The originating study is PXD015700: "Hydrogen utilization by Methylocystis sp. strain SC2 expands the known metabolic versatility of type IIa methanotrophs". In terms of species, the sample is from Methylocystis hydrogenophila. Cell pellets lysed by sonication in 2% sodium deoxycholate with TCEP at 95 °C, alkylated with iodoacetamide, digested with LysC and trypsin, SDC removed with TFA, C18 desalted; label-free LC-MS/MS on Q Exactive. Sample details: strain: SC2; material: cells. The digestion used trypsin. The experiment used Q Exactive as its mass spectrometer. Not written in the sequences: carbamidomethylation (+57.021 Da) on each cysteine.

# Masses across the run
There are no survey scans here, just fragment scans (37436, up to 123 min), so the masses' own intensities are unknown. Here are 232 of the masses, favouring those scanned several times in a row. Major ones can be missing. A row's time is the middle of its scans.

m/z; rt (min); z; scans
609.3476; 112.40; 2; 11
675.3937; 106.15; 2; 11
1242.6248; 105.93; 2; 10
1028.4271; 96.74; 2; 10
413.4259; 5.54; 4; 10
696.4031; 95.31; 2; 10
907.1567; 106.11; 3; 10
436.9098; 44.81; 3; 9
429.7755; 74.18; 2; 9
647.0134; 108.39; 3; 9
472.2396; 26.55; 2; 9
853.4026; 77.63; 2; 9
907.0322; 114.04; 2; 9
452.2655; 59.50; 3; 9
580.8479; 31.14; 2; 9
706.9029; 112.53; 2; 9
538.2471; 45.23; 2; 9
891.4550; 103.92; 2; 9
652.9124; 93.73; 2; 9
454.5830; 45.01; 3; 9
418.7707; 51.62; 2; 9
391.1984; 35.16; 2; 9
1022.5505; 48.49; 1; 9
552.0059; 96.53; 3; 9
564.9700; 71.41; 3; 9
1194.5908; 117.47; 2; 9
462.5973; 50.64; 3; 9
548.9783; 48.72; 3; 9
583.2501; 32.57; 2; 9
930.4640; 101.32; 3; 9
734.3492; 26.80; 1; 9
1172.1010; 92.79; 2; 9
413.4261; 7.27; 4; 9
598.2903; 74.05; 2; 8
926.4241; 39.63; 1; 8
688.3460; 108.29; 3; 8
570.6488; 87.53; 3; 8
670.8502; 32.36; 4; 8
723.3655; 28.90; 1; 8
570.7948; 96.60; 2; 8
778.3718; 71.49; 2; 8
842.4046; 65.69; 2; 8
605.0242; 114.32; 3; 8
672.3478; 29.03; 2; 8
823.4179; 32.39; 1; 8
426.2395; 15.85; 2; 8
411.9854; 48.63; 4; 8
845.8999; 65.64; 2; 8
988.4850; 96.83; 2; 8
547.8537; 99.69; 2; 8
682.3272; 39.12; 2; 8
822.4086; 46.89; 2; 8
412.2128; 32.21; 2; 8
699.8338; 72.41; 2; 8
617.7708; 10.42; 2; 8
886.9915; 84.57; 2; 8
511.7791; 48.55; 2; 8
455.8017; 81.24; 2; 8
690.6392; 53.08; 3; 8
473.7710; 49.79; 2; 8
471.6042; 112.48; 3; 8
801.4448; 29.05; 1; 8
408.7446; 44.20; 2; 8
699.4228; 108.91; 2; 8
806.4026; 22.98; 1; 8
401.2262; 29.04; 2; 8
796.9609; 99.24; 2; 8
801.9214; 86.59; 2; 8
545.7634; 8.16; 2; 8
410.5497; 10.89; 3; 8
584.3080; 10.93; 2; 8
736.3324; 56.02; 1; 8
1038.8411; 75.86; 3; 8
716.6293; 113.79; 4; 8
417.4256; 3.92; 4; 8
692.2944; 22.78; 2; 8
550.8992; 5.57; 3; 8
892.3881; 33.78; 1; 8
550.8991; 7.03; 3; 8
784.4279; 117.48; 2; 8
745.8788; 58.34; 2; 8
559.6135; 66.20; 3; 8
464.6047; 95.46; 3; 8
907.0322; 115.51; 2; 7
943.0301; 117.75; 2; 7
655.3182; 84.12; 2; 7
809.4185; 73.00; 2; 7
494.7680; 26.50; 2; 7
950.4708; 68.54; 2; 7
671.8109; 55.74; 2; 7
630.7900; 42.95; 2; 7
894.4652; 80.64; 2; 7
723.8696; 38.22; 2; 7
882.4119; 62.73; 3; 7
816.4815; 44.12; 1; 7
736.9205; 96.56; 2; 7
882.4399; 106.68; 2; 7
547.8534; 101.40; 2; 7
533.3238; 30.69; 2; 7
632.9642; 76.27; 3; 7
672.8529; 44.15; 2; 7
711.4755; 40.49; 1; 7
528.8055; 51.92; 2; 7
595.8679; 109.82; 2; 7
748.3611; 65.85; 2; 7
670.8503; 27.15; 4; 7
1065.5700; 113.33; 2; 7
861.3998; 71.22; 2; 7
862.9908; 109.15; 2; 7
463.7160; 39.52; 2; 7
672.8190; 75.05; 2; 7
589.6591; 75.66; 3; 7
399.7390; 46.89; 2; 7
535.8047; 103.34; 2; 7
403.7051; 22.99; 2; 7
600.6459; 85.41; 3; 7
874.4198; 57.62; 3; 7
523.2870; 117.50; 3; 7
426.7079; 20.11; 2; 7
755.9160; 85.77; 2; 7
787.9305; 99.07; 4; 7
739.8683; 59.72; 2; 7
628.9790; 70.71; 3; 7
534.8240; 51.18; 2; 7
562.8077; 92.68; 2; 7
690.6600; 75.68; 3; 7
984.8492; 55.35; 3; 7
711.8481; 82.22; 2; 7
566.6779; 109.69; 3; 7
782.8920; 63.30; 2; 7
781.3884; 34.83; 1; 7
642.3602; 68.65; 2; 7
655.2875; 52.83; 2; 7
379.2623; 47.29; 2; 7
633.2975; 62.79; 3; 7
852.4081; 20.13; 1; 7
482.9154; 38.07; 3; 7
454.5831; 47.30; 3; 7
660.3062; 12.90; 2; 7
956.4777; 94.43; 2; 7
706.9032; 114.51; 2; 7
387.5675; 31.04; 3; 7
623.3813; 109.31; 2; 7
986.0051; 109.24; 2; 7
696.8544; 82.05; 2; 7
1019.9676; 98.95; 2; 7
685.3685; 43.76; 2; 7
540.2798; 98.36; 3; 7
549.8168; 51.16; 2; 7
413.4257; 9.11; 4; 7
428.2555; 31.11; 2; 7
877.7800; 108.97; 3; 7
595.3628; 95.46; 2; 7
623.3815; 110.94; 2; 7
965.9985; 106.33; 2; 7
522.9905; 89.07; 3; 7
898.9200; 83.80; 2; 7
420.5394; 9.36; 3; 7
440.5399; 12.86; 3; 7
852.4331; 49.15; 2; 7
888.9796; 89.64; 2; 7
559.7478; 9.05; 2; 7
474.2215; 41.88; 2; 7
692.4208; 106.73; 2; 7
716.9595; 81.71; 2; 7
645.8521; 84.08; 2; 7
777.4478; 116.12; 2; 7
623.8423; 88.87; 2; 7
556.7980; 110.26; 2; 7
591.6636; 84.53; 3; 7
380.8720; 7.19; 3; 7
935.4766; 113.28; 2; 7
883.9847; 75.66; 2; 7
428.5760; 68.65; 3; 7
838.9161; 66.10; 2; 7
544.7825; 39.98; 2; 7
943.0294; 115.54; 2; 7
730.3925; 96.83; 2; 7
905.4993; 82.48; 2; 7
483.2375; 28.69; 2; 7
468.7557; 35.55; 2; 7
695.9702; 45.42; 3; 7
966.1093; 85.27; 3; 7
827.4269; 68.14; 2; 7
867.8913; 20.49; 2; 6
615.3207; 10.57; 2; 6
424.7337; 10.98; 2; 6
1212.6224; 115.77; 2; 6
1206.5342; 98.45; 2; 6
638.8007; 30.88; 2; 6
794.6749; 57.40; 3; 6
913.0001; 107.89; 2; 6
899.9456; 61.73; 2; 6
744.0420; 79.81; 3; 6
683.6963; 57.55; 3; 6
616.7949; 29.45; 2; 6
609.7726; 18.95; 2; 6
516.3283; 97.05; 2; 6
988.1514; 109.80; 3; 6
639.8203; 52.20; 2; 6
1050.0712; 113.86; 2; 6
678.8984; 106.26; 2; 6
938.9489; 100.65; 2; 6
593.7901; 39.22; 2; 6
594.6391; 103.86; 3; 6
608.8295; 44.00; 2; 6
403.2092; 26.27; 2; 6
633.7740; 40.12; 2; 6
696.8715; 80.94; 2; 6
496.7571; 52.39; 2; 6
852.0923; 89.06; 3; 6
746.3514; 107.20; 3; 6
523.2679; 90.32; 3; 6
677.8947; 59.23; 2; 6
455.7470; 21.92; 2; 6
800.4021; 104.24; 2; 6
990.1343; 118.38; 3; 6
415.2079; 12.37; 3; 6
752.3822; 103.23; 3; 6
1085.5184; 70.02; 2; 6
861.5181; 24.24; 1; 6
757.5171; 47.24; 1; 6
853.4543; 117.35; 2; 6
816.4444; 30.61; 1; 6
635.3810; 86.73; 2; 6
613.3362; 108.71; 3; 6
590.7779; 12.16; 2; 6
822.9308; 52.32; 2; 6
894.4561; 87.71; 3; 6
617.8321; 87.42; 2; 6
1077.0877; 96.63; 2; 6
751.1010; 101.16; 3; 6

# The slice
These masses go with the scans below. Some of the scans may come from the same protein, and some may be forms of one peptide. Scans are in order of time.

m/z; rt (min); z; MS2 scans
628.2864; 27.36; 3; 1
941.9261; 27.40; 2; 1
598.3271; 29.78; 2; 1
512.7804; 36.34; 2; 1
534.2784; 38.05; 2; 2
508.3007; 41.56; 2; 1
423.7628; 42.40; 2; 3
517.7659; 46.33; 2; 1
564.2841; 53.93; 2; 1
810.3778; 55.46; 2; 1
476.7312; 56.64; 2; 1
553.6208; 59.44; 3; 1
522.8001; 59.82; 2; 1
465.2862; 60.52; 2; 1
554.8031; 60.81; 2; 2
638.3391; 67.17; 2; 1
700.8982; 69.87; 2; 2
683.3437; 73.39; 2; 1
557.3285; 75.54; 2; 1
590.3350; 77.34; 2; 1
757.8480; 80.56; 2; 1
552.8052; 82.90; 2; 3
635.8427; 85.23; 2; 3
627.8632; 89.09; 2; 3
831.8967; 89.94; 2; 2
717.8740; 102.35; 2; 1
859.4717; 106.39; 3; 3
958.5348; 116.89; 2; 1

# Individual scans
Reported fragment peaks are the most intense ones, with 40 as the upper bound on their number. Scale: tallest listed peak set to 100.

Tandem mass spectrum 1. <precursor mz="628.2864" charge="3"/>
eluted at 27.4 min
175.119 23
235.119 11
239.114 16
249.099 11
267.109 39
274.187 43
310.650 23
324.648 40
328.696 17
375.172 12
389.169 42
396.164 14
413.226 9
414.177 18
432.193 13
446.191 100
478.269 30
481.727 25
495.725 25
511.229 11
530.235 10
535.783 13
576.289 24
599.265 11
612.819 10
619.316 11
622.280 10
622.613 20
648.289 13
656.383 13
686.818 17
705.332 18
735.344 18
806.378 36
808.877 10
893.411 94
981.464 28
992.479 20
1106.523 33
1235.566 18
Assigned peaks: 175.119 (y1), 235.119 (int PH), 239.114 (a2), 249.099 (b2-H2O), 267.109 (b2), 324.648 (b5^2), 389.169 (b6^2), 396.164 (b3-H2O), 413.226 (y3), 414.177 (b3), 446.191 (b7^2), 495.725 (b8^2), 511.229 (b4), 530.235 (b9-H2O^2), 576.289 (y4), 622.280 (precursor-H2O^3), 622.613 (precursor-NH3^3), 648.289 (b5), 686.818 (y11^2), 705.332 (y5), 735.344 (y12^2), 806.378 (y6), 808.877 (y13^2), 893.411 (y7), 992.479 (y8), 1106.523 (y9), 1235.566 (y10)
Likeliest peptide: HEFPHENVSTEYHTR, 99%
Protein: Ubiquinone biosynthesis protein UbiH (F7D13_14995, A0ABX6EL45, Methylocystis rosea)

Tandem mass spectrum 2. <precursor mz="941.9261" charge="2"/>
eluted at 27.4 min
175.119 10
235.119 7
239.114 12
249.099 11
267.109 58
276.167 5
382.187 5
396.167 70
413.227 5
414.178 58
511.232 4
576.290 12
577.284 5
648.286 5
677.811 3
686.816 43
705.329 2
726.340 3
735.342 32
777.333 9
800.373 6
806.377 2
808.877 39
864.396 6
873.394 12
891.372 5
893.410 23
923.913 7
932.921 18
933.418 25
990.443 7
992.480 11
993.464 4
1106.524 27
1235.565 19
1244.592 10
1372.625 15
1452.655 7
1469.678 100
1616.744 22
The same neutral mass as scan 1, at another charge and at about the same time. Recurring here: that scan's y6, y7, y8, y9, y10, y11^2, y12^2 and y13^2.
Assigned peaks: 175.119 (y1), 235.119 (int PH), 239.114 (a2), 249.099 (b2-H2O), 267.109 (b2), 276.167 (y2), 382.187 (int FPH), 396.167 (b3-H2O), 413.227 (y3), 414.178 (b3), 511.232 (b4), 576.290 (y4), 648.286 (b5), 677.811 (y11-H2O^2), 686.816 (y11^2), 705.329 (y5), 726.340 (y12-H2O^2), 735.342 (y12^2), 777.333 (b6), 806.377 (y6), 808.877 (y13^2), 864.396 (y14-H2O^2), 873.394 (y14^2), 891.372 (b7), 893.410 (y7), 932.921 (precursor-H2O^2), 933.418 (precursor-NH3^2), 990.443 (b8), 992.480 (y8), 1106.524 (y9), 1235.565 (y10), 1372.625 (y11), 1452.655 (y12-NH3), 1469.678 (y12), 1616.744 (y13)
Likeliest peptide: HEFPHENVSTEYHTR, 99%
Protein: Ubiquinone biosynthesis protein UbiH (F7D13_14995, A0ABX6EL45, Methylocystis rosea)

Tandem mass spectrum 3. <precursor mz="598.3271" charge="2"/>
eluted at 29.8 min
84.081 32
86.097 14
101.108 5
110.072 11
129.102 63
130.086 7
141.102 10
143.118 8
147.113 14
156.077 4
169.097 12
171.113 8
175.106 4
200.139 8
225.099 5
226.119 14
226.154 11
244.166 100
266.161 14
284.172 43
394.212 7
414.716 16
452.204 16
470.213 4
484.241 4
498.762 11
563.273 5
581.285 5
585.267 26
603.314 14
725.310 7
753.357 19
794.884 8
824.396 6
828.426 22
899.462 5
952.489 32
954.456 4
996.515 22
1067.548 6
Assigned peaks: 84.081 (imm(K-NH3)), 101.108 (a1), 129.102 (y1-H2O), 130.086 (y1-NH3), 141.102 (int AP-CO), 147.113 (y1), 169.097 (int AP), 200.139 (b2), 226.119 (int PQ), 226.154 (y2-H2O), 244.166 (y2), 414.716 (y7^2), 498.762 (y9^2), 585.267 (int PQPFD), 603.314 (y5), 828.426 (y7), 899.462 (y8), 952.489 (b9), 996.515 (y9), 1067.548 (y10)
Likeliest peptide: KAPAPQPFDPK, 99%
Protein: Radical SAM protein (EHO51_02815, A0A3G8M194, Methylocystis rosea)

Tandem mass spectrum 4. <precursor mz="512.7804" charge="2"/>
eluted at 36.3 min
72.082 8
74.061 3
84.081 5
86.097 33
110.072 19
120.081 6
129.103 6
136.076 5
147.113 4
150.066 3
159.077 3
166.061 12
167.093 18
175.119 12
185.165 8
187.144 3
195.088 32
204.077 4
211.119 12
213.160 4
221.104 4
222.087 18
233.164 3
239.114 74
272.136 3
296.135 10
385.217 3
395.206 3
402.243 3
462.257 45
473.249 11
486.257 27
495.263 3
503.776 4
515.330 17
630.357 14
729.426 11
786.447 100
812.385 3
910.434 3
Assigned peaks: 72.082 (imm(V)), 74.061 (a1), 86.097 (imm(L/I)), 110.072 (imm(H)), 167.093 (int HG-CO), 175.119 (y1), 195.088 (int HG), 211.119 (a2), 221.104 (b2-H2O), 239.114 (b2), 272.136 (y2-NH3), 296.135 (b3), 385.217 (y3-NH3), 395.206 (b4), 402.243 (y3), 462.257 (y8^2), 503.776 (precursor-H2O^2), 515.330 (y4), 630.357 (y5), 729.426 (y6), 786.447 (y7)
Likeliest peptide: THGVDLLNR, 99%
Protein: Ubiquinone biosynthesis protein UbiH (F7D13_14995, A0ABX6EL45, Methylocystis rosea)

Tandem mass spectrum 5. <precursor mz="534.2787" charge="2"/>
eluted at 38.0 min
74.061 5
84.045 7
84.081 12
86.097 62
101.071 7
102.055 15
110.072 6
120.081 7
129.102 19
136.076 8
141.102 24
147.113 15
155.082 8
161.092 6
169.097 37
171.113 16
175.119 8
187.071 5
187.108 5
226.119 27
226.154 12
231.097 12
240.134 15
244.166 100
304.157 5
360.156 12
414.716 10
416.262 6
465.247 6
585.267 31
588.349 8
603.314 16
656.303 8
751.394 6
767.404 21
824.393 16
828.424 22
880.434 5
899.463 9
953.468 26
Relative to scan 3, this peptide measures about 128.10 Da lighter. Recurring here: scan 3's y1, y2, y5, y7, y7^2 and y8. Moved by the same mass: scan 3's b9 to 824.393 (b8 here).
Assigned peaks: 84.045 (imm(Q-NH3)), 84.081 (imm(K-NH3)), 101.071 (imm(Q)), 120.081 (imm(F)), 129.102 (y1-H2O), 141.102 (a2), 147.113 (y1), 169.097 (b2), 226.119 (int PQ), 226.154 (y2-H2O), 240.134 (b3), 244.166 (y2), 360.156 (int PFD), 414.716 (y7^2), 465.247 (b5), 585.267 (int PQPFD), 603.314 (y5), 824.393 (b8), 828.424 (y7), 899.463 (y8)
Likeliest peptide: APAPQPFDPK, 99%
Protein: Radical SAM protein (EHO51_02815, A0A3G8M194, Methylocystis rosea)

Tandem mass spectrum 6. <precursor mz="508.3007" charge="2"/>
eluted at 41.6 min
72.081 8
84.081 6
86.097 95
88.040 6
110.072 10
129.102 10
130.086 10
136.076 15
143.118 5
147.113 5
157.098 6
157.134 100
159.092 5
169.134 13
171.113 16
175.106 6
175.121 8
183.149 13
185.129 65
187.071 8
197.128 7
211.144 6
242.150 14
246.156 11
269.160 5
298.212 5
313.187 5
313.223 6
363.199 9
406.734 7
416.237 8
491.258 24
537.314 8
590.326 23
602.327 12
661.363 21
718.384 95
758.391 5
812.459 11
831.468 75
Assigned peaks: 72.081 (imm(V)), 86.097 (imm(L/I)), 143.118 (int LG-CO), 157.134 (a2), 171.113 (int LG), 175.121 (y1), 185.129 (b2), 242.150 (int LGA), 298.212 (b3), 363.199 (y3), 416.237 (y8^2), 491.258 (y4), 590.326 (y5), 661.363 (y6), 718.384 (y7), 831.468 (y8)
Likeliest peptide: AILGAVQTSR, 90%
Protein: Radical SAM protein (EHO51_02815, A0A3G8M194, Methylocystis rosea)

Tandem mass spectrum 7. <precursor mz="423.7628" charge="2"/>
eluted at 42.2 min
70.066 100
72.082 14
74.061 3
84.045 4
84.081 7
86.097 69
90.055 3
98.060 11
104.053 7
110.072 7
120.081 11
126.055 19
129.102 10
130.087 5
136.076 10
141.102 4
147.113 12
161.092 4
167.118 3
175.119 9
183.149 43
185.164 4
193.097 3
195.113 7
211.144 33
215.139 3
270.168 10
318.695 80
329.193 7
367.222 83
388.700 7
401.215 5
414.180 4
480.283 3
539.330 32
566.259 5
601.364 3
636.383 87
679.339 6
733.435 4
Assigned peaks: 70.066 (imm(P)), 86.097 (imm(L/I)), 167.118 (int PP-CO), 175.119 (y1), 183.149 (a2), 195.113 (int PP), 211.144 (b2), 270.168 (y5^2), 318.695 (y6^2), 329.193 (y3), 367.222 (y7^2), 539.330 (y5), 636.383 (y6), 733.435 (y7)
Likeliest peptide: IPPPLPGR, 98%
Protein: Ubiquinone biosynthesis protein UbiH (F7D13_14995, A0ABX6EL45, Methylocystis rosea)

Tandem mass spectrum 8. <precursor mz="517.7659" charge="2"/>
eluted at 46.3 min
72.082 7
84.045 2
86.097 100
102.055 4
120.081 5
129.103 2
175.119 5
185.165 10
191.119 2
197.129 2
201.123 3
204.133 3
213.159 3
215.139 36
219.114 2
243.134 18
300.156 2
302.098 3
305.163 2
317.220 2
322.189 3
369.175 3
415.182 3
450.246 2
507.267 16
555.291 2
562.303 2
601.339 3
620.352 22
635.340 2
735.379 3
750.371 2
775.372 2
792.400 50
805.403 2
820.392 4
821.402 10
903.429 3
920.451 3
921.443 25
Assigned peaks: 84.045 (imm(E-H2O)), 86.097 (imm(L/I)), 102.055 (imm(E)), 120.081 (imm(F)), 175.119 (y1), 215.139 (a2), 243.134 (b2), 300.156 (b3), 302.098 (int EGD), 305.163 (y2-NH3), 322.189 (y2), 415.182 (b4), 450.246 (y3), 507.267 (y4), 620.352 (y5), 735.379 (y6), 775.372 (y7-NH3), 792.400 (y7), 903.429 (y8-H2O), 921.443 (y8)
Likeliest peptide: IEGDIGQFR, 99%
Protein: Ubiquinone biosynthesis protein UbiH (F7D13_14995, A0ABX6EL45, Methylocystis rosea)

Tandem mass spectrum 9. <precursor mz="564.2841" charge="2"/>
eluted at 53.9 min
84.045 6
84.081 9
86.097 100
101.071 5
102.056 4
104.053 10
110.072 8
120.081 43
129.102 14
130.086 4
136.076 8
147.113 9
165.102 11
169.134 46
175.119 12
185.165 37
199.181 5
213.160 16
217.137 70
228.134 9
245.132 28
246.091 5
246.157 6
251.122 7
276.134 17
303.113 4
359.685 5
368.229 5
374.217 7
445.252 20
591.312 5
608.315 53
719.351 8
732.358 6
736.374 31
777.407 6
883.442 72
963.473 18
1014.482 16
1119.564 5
Assigned peaks: 84.045 (imm(Q-NH3)), 86.097 (imm(L/I)), 101.071 (imm(Q)), 104.053 (imm(M)), 120.081 (imm(F)), 136.076 (imm(Y)), 175.119 (y1), 217.137 (a2), 245.132 (b2), 246.157 (y2), 276.134 (int FQ), 374.217 (y3), 445.252 (y4), 608.315 (y5), 719.351 (y6-NH3), 736.374 (y6), 883.442 (y7), 1014.482 (y8)
Likeliest peptide: IMFQYAQAR, 99%
Protein: Radical SAM protein (EHO51_02815, A0A3G8M194, Methylocystis rosea)

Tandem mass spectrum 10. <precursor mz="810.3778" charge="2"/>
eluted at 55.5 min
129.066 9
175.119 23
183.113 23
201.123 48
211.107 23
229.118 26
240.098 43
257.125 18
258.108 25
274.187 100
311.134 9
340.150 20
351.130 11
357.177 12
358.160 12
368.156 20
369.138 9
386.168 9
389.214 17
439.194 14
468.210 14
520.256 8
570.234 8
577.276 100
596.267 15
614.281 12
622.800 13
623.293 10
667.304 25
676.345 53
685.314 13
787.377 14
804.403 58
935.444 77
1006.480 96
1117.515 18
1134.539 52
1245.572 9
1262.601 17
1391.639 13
Assigned peaks: 175.119 (y1), 201.123 (a2), 211.107 (b2-H2O), 229.118 (b2), 240.098 (int EQ-H2O), 257.125 (int QQ), 258.108 (int EQ), 274.187 (y2), 340.150 (b3-H2O), 357.177 (int VEQ), 358.160 (b3), 368.156 (int EQQ-H2O), 386.168 (int EQQ), 389.214 (y3), 468.210 (b4-H2O), 520.256 (y4), 577.276 (y5), 596.267 (b5-H2O), 614.281 (b5), 622.800 (y11-H2O^2), 623.293 (y11-NH3^2), 667.304 (b6-H2O), 676.345 (y6), 685.314 (b6), 787.377 (y7-NH3), 804.403 (y7), 935.444 (y8), 1006.480 (y9), 1117.515 (y10-NH3), 1134.539 (y10), 1245.572 (y11-NH3), 1262.601 (y11), 1391.639 (y12)
Likeliest peptide: EVEQQAMQVGMDVR, 99%
Protein: Radical SAM protein (EHO51_02815, A0A3G8M194, Methylocystis rosea)

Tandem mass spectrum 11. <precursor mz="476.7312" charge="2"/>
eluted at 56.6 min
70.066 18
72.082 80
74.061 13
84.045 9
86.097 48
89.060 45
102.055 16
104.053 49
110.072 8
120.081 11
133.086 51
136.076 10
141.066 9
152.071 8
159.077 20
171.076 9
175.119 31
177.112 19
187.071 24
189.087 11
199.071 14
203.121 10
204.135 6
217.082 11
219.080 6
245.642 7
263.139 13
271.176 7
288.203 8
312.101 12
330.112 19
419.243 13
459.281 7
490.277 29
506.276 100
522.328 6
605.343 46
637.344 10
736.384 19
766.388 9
Assigned peaks: 72.082 (imm(V)), 84.045 (imm(E-H2O)), 86.097 (imm(L/I)), 102.055 (a1), 104.053 (imm(M)), 175.119 (y1), 189.087 (a2), 199.071 (b2-H2O), 217.082 (b2), 219.080 (int SM), 271.176 (y2-NH3), 288.203 (y2), 330.112 (b3-H2O), 419.243 (y3), 506.276 (y4), 605.343 (y5), 736.384 (y6)
Likeliest peptide: ESMVSMLR, 99%
Protein: Peptidase S16 (F7D13_02610, A0ABX6EDT2, Methylocystis rosea)

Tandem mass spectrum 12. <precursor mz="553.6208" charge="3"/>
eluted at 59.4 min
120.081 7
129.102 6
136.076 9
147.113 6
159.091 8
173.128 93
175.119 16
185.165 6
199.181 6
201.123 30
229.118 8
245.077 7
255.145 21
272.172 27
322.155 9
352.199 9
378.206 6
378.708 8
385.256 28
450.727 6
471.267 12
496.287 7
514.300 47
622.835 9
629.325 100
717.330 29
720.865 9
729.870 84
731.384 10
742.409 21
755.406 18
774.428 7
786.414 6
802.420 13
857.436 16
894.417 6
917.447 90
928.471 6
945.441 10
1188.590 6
Assigned peaks: 136.076 (imm(Y)), 173.128 (a2), 175.119 (y1), 201.123 (b2), 229.118 (int DI), 245.077 (int DE), 255.145 (y2-NH3), 272.172 (y2), 385.256 (y3), 471.267 (b4), 496.287 (y4-H2O), 514.300 (y4), 629.325 (y5), 720.865 (y12-H2O^2), 729.870 (y12^2), 731.384 (b6), 742.409 (y6), 774.428 (a7), 786.414 (y13^2), 802.420 (b7), 857.436 (y7), 917.447 (b8), 928.471 (y8), 1188.590 (y10)
Likeliest peptide: SLNRPYADIDELPR, 99%
Protein: Peptidase S16 (F7D13_02610, A0ABX6EDT2, Methylocystis rosea)

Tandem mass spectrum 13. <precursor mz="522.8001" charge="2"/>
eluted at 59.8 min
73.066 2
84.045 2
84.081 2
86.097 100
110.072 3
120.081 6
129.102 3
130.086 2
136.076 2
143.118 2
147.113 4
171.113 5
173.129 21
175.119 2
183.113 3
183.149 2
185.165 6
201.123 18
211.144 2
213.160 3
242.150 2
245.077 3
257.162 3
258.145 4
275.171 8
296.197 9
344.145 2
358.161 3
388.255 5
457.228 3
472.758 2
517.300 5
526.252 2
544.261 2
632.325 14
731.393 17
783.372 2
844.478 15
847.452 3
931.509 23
Assigned peaks: 84.045 (imm(E-H2O)), 84.081 (imm(K-NH3)), 86.097 (imm(L/I)), 129.102 (y1-H2O), 130.086 (y1-NH3), 147.113 (y1), 173.129 (a2), 183.113 (b2-H2O), 185.165 (int LV-CO), 201.123 (b2), 213.160 (int LV), 242.150 (int IQ), 245.077 (int DE), 257.162 (y2-H2O), 258.145 (y2-NH3), 275.171 (y2), 296.197 (b3-H2O), 344.145 (int VDE), 358.161 (int DEI), 388.255 (y3), 457.228 (int LVDE), 517.300 (y4), 632.325 (y5), 731.393 (y6), 844.478 (y7), 931.509 (y8)
Likeliest peptide: ISLVDEIQK, 99%
Protein: Radical SAM protein (EHO51_02815, A0A3G8M194, Methylocystis rosea)

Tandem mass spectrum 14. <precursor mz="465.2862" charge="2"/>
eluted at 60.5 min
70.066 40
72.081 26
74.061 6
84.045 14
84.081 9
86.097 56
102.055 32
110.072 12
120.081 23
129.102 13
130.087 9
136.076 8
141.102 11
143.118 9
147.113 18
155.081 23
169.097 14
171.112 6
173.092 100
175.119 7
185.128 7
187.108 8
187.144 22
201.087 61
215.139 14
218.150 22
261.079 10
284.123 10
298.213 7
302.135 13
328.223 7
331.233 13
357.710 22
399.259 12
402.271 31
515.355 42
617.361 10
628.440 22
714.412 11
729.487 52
Assigned peaks: 74.061 (imm(T)), 84.045 (imm(E-H2O)), 84.081 (imm(K-NH3)), 86.097 (imm(L/I)), 102.055 (imm(E)), 129.102 (y1-H2O), 130.087 (y1-NH3), 147.113 (y1), 173.092 (a2), 185.128 (int IA), 187.144 (int TL-CO), 201.087 (b2), 215.139 (int TL), 218.150 (y2), 284.123 (b3-H2O), 298.213 (int LIA), 302.135 (b3), 328.223 (int TLI), 331.233 (y3), 399.259 (int TLIA), 402.271 (y4), 515.355 (y5), 628.440 (y6), 729.487 (y7)
Likeliest peptide: AETLIALAK, 99%
Protein: Peptidase S16 (F7D13_02610, A0ABX6EDT2, Methylocystis rosea)

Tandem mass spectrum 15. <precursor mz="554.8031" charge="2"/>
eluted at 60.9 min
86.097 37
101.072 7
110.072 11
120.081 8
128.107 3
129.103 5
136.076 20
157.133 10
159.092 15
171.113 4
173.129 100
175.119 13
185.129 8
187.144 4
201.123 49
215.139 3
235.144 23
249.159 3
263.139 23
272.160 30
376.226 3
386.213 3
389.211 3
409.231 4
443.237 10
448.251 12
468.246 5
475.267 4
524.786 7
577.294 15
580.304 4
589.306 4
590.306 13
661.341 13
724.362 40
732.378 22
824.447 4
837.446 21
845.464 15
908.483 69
Assigned peaks: 86.097 (imm(L/I)), 120.081 (imm(F)), 157.133 (int AL-CO), 171.113 (int VA), 173.129 (a2), 175.119 (y1), 185.129 (int AL), 201.123 (b2), 272.160 (b3), 448.251 (y4), 577.294 (y5), 724.362 (y6), 837.446 (y7), 908.483 (y8)
Likeliest peptide: TVALFESSVR, 99%
Protein: Ubiquinone biosynthesis protein UbiH (F7D13_14995, A0ABX6EL45, Methylocystis rosea)

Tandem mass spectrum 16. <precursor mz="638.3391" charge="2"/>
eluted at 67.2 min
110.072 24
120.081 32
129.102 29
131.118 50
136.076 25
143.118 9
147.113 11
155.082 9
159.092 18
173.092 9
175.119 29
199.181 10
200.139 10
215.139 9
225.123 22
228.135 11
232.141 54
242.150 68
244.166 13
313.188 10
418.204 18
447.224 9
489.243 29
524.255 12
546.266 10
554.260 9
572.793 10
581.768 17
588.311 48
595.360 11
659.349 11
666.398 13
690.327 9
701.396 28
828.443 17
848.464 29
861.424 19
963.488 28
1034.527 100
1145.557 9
Assigned peaks: 120.081 (imm(F)), 175.119 (y1), 225.123 (b2-NH3), 232.141 (y2), 242.150 (b2), 313.188 (b3), 418.204 (y4), 447.224 (int ADFI), 489.243 (y5), 572.793 (y11-H2O^2), 588.311 (y6), 701.396 (y7), 848.464 (y8), 963.488 (y9), 1034.527 (y10), 1145.557 (y11-NH3)
Likeliest peptide: LQADFIVAADGR, 99%
Protein: a variant or close relative of Ubiquinone biosynthesis protein UbiH (F7D13_14995, A0ABX6EL45, Methylocystis rosea)

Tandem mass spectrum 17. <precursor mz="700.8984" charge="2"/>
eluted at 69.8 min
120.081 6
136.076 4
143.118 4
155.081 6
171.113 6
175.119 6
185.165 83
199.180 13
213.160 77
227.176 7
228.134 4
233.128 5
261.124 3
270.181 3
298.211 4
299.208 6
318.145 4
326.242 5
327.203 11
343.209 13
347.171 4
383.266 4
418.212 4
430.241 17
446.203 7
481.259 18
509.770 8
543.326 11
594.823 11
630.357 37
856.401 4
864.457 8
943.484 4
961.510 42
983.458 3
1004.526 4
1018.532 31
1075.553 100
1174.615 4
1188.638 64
Assigned peaks: 136.076 (imm(Y)), 143.118 (int IG-CO), 155.081 (int GP), 171.113 (int IG), 175.119 (y1), 185.165 (a2), 199.180 (int II-CO), 213.160 (b2), 227.176 (int II), 228.134 (int IGG), 233.128 (int PY-CO), 261.124 (int PY), 318.145 (int GPY), 326.242 (b3), 343.209 (y3), 383.266 (b4), 430.241 (y4), 481.259 (y9^2), 509.770 (y10^2), 543.326 (y5), 594.823 (y12^2), 630.357 (y6), 864.457 (y8), 961.510 (y9), 1018.532 (y10), 1075.553 (y11), 1188.638 (y12)
Likeliest peptide: VIIGGPYASLSPAR, 99%
Protein: Radical SAM protein (EHO51_02815, A0A3G8M194, Methylocystis rosea)

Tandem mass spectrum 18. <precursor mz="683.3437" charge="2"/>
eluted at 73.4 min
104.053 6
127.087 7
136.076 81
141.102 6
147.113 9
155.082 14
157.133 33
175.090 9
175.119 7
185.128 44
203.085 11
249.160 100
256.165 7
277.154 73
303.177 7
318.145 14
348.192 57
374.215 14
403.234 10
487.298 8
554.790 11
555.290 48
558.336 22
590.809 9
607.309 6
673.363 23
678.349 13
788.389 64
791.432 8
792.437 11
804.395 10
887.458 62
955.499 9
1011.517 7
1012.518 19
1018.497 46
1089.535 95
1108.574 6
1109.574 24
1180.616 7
Assigned peaks: 104.053 (imm(M)), 136.076 (imm(Y)), 157.133 (int LA-CO), 175.090 (int AM-CO), 175.119 (y1), 185.128 (int LA), 203.085 (int AM), 249.160 (a2), 256.165 (int AIA), 277.154 (b2), 303.177 (y3), 348.192 (b3), 374.215 (y4), 487.298 (y5), 558.336 (y6), 673.363 (y7), 788.389 (y8), 887.458 (y9), 1018.497 (y10), 1089.535 (y11)
Likeliest peptide: YLAMVDDAIAGAR, 99%
Protein: Peptidase S16 (F7D13_02610, A0ABX6EDT2, Methylocystis rosea)

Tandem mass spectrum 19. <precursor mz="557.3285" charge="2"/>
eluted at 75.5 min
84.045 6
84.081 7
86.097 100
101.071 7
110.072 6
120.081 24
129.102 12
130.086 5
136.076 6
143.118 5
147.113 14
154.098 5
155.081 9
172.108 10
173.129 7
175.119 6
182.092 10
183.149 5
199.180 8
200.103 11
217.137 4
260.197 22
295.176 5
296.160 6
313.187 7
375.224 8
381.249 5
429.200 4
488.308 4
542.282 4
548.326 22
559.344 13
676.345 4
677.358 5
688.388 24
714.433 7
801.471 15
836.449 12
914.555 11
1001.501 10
Assigned peaks: 84.045 (imm(E-H2O)), 84.081 (imm(K-NH3)), 86.097 (imm(L/I)), 101.071 (a1), 129.102 (y1-H2O), 130.086 (y1-NH3), 147.113 (y1), 172.108 (a2), 182.092 (b2-H2O), 200.103 (b2), 260.197 (y2), 295.176 (b3-H2O), 296.160 (b3-NH3), 313.187 (b3), 375.224 (y3), 429.200 (int EAID), 488.308 (y4), 548.326 (precursor-H2O^2), 559.344 (y5), 688.388 (y6), 801.471 (y7), 836.449 (b8-H2O), 914.555 (y8)
Likeliest peptide: QALIEAIDLK, 99%
Protein: Peptidase S16 (F7D13_02610, A0ABX6EDT2, Methylocystis rosea)

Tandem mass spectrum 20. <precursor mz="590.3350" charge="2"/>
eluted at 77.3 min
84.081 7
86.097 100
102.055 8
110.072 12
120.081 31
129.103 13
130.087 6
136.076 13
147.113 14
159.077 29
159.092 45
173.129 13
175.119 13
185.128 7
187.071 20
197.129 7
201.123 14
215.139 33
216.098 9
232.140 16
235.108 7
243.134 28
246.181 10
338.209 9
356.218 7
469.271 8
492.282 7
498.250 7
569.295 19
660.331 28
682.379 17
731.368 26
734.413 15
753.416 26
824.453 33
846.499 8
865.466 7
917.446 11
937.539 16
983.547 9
Assigned peaks: 86.097 (imm(L/I)), 102.055 (a1), 110.072 (imm(H)), 159.092 (imm(W)), 175.119 (y1), 185.128 (int LA), 215.139 (a2), 243.134 (b2), 338.209 (b3-H2O), 356.218 (b3), 469.271 (y8^2), 569.295 (y4), 682.379 (y5), 753.416 (y6), 824.453 (y7), 937.539 (y8)
Likeliest peptide: ELLAAIAHWR, 99%
Protein: Radical SAM protein (EHO51_02815, A0A3G8M194, Methylocystis rosea)

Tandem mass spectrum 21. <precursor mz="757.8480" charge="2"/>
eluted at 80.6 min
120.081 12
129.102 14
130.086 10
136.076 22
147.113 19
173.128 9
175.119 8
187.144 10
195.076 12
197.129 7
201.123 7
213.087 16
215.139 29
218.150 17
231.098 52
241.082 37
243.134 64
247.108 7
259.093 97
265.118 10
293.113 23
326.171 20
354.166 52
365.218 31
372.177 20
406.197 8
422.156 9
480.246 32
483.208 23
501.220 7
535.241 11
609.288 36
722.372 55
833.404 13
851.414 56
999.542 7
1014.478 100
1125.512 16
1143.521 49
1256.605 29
Assigned peaks: no assignments
Likeliest peptide: not identified

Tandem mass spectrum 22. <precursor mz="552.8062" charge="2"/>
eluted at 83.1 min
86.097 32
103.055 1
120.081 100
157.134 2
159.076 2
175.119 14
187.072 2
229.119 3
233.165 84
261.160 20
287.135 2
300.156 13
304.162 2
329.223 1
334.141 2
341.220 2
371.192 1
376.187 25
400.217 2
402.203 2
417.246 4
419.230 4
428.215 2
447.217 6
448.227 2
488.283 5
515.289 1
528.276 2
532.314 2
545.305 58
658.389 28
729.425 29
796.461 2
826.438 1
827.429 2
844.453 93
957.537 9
Assigned peaks: 86.097 (imm(L/I)), 120.081 (imm(F)), 159.076 (int DA-CO), 175.119 (y1), 187.072 (int DA), 229.119 (int LD), 233.165 (a2), 261.160 (b2), 287.135 (y2-NH3), 300.156 (int LDA), 304.162 (y2), 371.192 (int GALE), 376.187 (b3), 400.217 (y3-NH3), 417.246 (y3), 488.283 (y4), 528.276 (y5-NH3), 545.305 (y5), 658.389 (y6), 729.425 (y7), 826.438 (y8-H2O), 827.429 (y8-NH3), 844.453 (y8), 957.537 (y9)
Likeliest peptide: FLDALGALER, 99%
Protein: Ubiquinone biosynthesis protein UbiH (F7D13_14995, A0ABX6EL45, Methylocystis rosea)

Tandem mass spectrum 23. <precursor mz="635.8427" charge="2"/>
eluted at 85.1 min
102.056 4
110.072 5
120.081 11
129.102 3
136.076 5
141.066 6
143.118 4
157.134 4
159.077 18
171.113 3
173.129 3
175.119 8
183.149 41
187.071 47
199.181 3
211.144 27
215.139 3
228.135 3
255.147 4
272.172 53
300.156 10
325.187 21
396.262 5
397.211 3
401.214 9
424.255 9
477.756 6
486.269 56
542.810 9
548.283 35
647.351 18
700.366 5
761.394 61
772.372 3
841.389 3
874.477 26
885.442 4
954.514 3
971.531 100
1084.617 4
Assigned peaks: 102.056 (imm(E)), 120.081 (imm(F)), 159.077 (a2), 175.119 (y1), 183.149 (int LP-CO), 187.071 (b2), 211.144 (int LP), 228.135 (int LN), 255.147 (y2-NH3), 272.172 (y2), 300.156 (b3), 325.187 (int PLN), 397.211 (b4), 401.214 (y3), 424.255 (int PLNV), 477.756 (y8-NH3^2), 486.269 (y8^2), 542.810 (y9^2), 548.283 (y4), 647.351 (y5), 700.366 (int PLNVFE), 761.394 (y6), 874.477 (y7), 971.531 (y8), 1084.617 (y9)
Likeliest peptide: GELPLNVFEPR, 99%
Protein: Peptidase S16 (F7D13_02610, A0ABX6EDT2, Methylocystis rosea)

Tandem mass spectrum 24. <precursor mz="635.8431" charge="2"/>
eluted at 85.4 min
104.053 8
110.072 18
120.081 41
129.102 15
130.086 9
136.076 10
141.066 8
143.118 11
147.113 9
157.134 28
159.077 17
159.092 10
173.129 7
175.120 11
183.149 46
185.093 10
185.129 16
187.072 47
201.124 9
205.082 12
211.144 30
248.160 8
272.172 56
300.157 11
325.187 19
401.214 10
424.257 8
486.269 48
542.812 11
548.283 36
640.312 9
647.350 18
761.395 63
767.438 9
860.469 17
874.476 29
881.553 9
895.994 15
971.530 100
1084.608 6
Same precursor as scan 23 and at about the same time. Recurring here: that scan's y4, y5, y6, y7, y8, y8^2, y9 and y9^2.
Assigned peaks: 120.081 (imm(F)), 159.077 (a2), 175.120 (y1), 183.149 (int LP-CO), 187.072 (b2), 211.144 (int LP), 272.172 (y2), 300.157 (b3), 325.187 (int PLN), 401.214 (y3), 424.257 (int PLNV), 486.269 (y8^2), 542.812 (y9^2), 548.283 (y4), 647.350 (y5), 761.395 (y6), 874.476 (y7), 971.530 (y8), 1084.608 (y9)
Likeliest peptide: GELPLNVFEPR, 99%
Protein: Peptidase S16 (F7D13_02610, A0ABX6EDT2, Methylocystis rosea)

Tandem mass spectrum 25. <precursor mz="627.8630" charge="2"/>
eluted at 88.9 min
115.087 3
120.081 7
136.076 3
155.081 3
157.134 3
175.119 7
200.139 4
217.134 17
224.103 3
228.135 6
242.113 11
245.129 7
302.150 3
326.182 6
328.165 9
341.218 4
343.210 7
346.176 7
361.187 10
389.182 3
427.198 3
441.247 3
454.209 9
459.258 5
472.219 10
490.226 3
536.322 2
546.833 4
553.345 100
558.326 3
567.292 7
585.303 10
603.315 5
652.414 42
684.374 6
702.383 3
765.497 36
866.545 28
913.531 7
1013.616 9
Assigned peaks: 120.081 (imm(F)), 155.081 (int GP), 175.119 (y1), 217.134 (int PF-CO), 224.103 (b3-H2O), 242.113 (b3), 245.129 (int PF), 302.150 (int GPF), 326.182 (y3-NH3), 328.165 (int PFT-H2O), 343.210 (y3), 346.176 (int PFT), 361.187 (a4), 389.182 (b4), 459.258 (int PFTL), 472.219 (b5-H2O), 490.226 (b5), 536.322 (y5-NH3), 546.833 (y10-H2O^2), 553.345 (y5), 558.326 (int PFTLV), 585.303 (b6-H2O), 603.315 (b6), 652.414 (y6), 684.374 (b7-H2O), 702.383 (b7), 765.497 (y7), 866.545 (y8), 1013.616 (y9)
Likeliest peptide: SGPFTLVPLPAR, 99%
Protein: Ubiquinone biosynthesis protein UbiH (F7D13_14995, A0ABX6EL45, Methylocystis rosea)

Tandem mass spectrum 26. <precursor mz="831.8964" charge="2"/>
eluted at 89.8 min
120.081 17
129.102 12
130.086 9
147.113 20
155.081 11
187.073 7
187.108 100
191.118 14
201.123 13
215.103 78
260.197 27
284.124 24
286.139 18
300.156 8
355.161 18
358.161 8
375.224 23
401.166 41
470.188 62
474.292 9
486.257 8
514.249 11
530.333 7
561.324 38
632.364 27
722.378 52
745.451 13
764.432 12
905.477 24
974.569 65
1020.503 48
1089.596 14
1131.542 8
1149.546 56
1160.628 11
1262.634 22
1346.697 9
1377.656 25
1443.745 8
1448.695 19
Assigned peaks: 129.102 (y1-H2O), 130.086 (y1-NH3), 147.113 (y1), 187.073 (int AD), 187.108 (a2), 215.103 (b2), 260.197 (y2), 286.139 (b3), 300.156 (int ADL), 358.161 (int DLE), 375.224 (y3), 401.166 (b4), 474.292 (y4), 486.257 (a5), 514.249 (b5), 561.324 (y5), 632.364 (y6), 745.451 (y7), 905.477 (y8), 1020.503 (y9), 1131.542 (y10-H2O), 1149.546 (y10), 1262.634 (y11), 1377.656 (y12), 1448.695 (y13)
Likeliest peptide: DVADLEDCLASVDLK, 99%
Protein: Ubiquinone biosynthesis protein UbiH (F7D13_14995, A0ABX6EL45, Methylocystis rosea)

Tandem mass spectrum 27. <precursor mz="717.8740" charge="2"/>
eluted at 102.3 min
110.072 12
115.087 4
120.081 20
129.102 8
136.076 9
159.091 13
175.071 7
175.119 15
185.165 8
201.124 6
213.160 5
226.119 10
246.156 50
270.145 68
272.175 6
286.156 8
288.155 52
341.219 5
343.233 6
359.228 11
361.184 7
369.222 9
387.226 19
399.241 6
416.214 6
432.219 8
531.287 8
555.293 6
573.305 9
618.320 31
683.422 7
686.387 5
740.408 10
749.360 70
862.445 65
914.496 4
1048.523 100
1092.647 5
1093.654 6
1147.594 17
Assigned peaks: 159.091 (imm(W)), 175.071 (b2), 175.119 (y1), 185.165 (int LV-CO), 201.124 (int SL), 213.160 (int LV), 246.156 (y2), 270.145 (b3-H2O), 286.156 (int VW), 288.155 (b3), 359.228 (a4), 361.184 (y3), 387.226 (b4), 399.241 (int LVW), 432.219 (y4), 531.287 (y5), 555.293 (b5-H2O), 573.305 (b5), 618.320 (y6), 686.387 (b6), 749.360 (y7), 862.445 (y8), 1048.523 (y9), 1147.594 (y10)
Likeliest peptide: SSLVWLMSVADAR, 99%
Protein: Ubiquinone biosynthesis protein UbiH (F7D13_14995, A0ABX6EL45, Methylocystis rosea)

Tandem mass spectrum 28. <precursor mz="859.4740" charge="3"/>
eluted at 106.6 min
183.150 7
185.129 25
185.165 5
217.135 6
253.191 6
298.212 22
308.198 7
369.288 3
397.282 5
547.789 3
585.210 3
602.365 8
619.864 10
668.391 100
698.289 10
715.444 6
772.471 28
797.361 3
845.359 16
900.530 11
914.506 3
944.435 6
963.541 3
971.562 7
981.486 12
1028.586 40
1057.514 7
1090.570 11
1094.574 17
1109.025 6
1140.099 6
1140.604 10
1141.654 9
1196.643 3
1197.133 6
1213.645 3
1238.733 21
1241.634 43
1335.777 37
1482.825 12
Assigned peaks: 185.129 (b2), 298.212 (b3), 308.198 (int PPI), 369.288 (a4), 397.282 (b4), 547.789 (b10^2), 602.365 (y5), 619.864 (y12^2), 668.391 (y13^2), 715.444 (y6), 772.471 (y7), 900.530 (y8), 971.562 (y9), 981.486 (b9), 1028.586 (y10), 1090.570 (y20^2), 1094.574 (b10), 1140.099 (y21^2), 1140.604 (y21^2 M+1), 1141.654 (y11), 1196.643 (y22^2), 1213.645 (a11), 1238.733 (y12), 1241.634 (b11), 1335.777 (y13), 1482.825 (y14)
Likeliest peptide: LALVGETCHIFPPIGAQGLNLSLR, 99%
Protein: Ubiquinone biosynthesis protein UbiH (F7D13_14995, A0ABX6EL45, Methylocystis rosea)

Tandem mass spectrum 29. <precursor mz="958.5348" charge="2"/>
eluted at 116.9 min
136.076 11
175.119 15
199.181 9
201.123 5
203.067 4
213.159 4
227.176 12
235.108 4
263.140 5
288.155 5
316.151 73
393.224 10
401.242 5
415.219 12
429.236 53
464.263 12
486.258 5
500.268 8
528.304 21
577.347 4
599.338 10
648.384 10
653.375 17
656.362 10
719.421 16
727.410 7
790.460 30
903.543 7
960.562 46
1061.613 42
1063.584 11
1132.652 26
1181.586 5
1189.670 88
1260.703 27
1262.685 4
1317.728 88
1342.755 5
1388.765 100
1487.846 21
Assigned peaks: 175.119 (y1), 199.181 (int IL-CO), 203.067 (b2), 213.159 (int LV), 227.176 (int IL), 288.155 (a3), 316.151 (b3), 393.224 (y3), 401.242 (a4), 429.236 (b4), 464.263 (y4), 528.304 (b5), 577.347 (y5), 599.338 (b6), 648.384 (y6), 656.362 (b7), 719.421 (y7), 790.460 (y8), 903.543 (y9), 960.562 (y10), 1061.613 (y11), 1132.652 (y12), 1189.670 (y13), 1260.703 (y14), 1317.728 (y15), 1388.765 (y16), 1487.846 (y17)
Likeliest peptide: SDILVAGAGATGLAAALAFAR, 99%
Protein: Ubiquinone biosynthesis protein UbiH (F7D13_14995, A0ABX6EL45, Methylocystis rosea)

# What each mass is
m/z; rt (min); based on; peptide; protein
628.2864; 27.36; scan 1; HEFPHENVSTEYHTR; Ubiquinone biosynthesis protein UbiH (A0ABX6EL45)
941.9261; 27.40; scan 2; HEFPHENVSTEYHTR; Ubiquinone biosynthesis protein UbiH (A0ABX6EL45)
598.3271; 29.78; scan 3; KAPAPQPFDPK; Radical SAM protein (A0A3G8M194)
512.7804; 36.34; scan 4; THGVDLLNR; Ubiquinone biosynthesis protein UbiH (A0ABX6EL45)
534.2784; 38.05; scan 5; APAPQPFDPK; Radical SAM protein (A0A3G8M194)
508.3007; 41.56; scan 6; AILGAVQTSR; Radical SAM protein (A0A3G8M194)
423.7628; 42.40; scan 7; IPPPLPGR; Ubiquinone biosynthesis protein UbiH (A0ABX6EL45)
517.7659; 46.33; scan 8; IEGDIGQFR; Ubiquinone biosynthesis protein UbiH (A0ABX6EL45)
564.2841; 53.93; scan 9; IMFQYAQAR; Radical SAM protein (A0A3G8M194)
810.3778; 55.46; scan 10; EVEQQAMQVGMDVR; Radical SAM protein (A0A3G8M194)
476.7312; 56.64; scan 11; ESMVSMLR; Peptidase S16 (A0ABX6EDT2)
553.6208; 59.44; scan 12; SLNRPYADIDELPR; Peptidase S16 (A0ABX6EDT2)
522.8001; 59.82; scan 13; ISLVDEIQK; Radical SAM protein (A0A3G8M194)
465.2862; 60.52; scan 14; AETLIALAK; Peptidase S16 (A0ABX6EDT2)
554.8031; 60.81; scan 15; TVALFESSVR; Ubiquinone biosynthesis protein UbiH (A0ABX6EL45)
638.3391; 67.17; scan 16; LQADFIVAADGR; a variant or close relative of Ubiquinone biosynthesis protein UbiH (A0ABX6EL45)
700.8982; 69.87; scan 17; VIIGGPYASLSPAR; Radical SAM protein (A0A3G8M194)
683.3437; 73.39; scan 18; YLAMVDDAIAGAR; Peptidase S16 (A0ABX6EDT2)
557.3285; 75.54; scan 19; QALIEAIDLK; Peptidase S16 (A0ABX6EDT2)
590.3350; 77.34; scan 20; ELLAAIAHWR; Radical SAM protein (A0A3G8M194)
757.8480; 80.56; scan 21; unassigned; -
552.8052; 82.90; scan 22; FLDALGALER; Ubiquinone biosynthesis protein UbiH (A0ABX6EL45)
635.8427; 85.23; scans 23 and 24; GELPLNVFEPR; Peptidase S16 (A0ABX6EDT2)
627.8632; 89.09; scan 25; SGPFTLVPLPAR; Ubiquinone biosynthesis protein UbiH (A0ABX6EL45)
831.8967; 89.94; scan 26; DVADLEDCLASVDLK; Ubiquinone biosynthesis protein UbiH (A0ABX6EL45)
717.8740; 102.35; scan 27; SSLVWLMSVADAR; Ubiquinone biosynthesis protein UbiH (A0ABX6EL45)
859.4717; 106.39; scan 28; LALVGETCHIFPPIGAQGLNLSLR; Ubiquinone biosynthesis protein UbiH (A0ABX6EL45)
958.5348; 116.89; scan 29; SDILVAGAGATGLAAALAFAR; Ubiquinone biosynthesis protein UbiH (A0ABX6EL45)

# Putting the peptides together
- Scans 1, 2, 4, 7, 8, 15, 16, 22, 25, 26, 27, 28 and 29: 12 peptides of Ubiquinone biosynthesis protein UbiH (F7D13_14995, A0ABX6EL45, Methylocystis rosea) or of its close relatives.
- Scans 3, 5, 6, 9, 10, 13, 17 and 20: 8 peptides of Radical SAM protein (EHO51_02815, A0A3G8M194, Methylocystis rosea). These scans cover residues 97-110, 166-175, 233-242, 298-306, 427-437, 441-454 and 484-492 of its 516 residues.
- Scans 11, 12, 14, 18, 19, 23 and 24: 6 peptides of Peptidase S16 (F7D13_02610, A0ABX6EDT2, Methylocystis rosea). These scans cover residues 2-15, 31-54, 142-149, 188-197 and 200-208 of its 222 residues.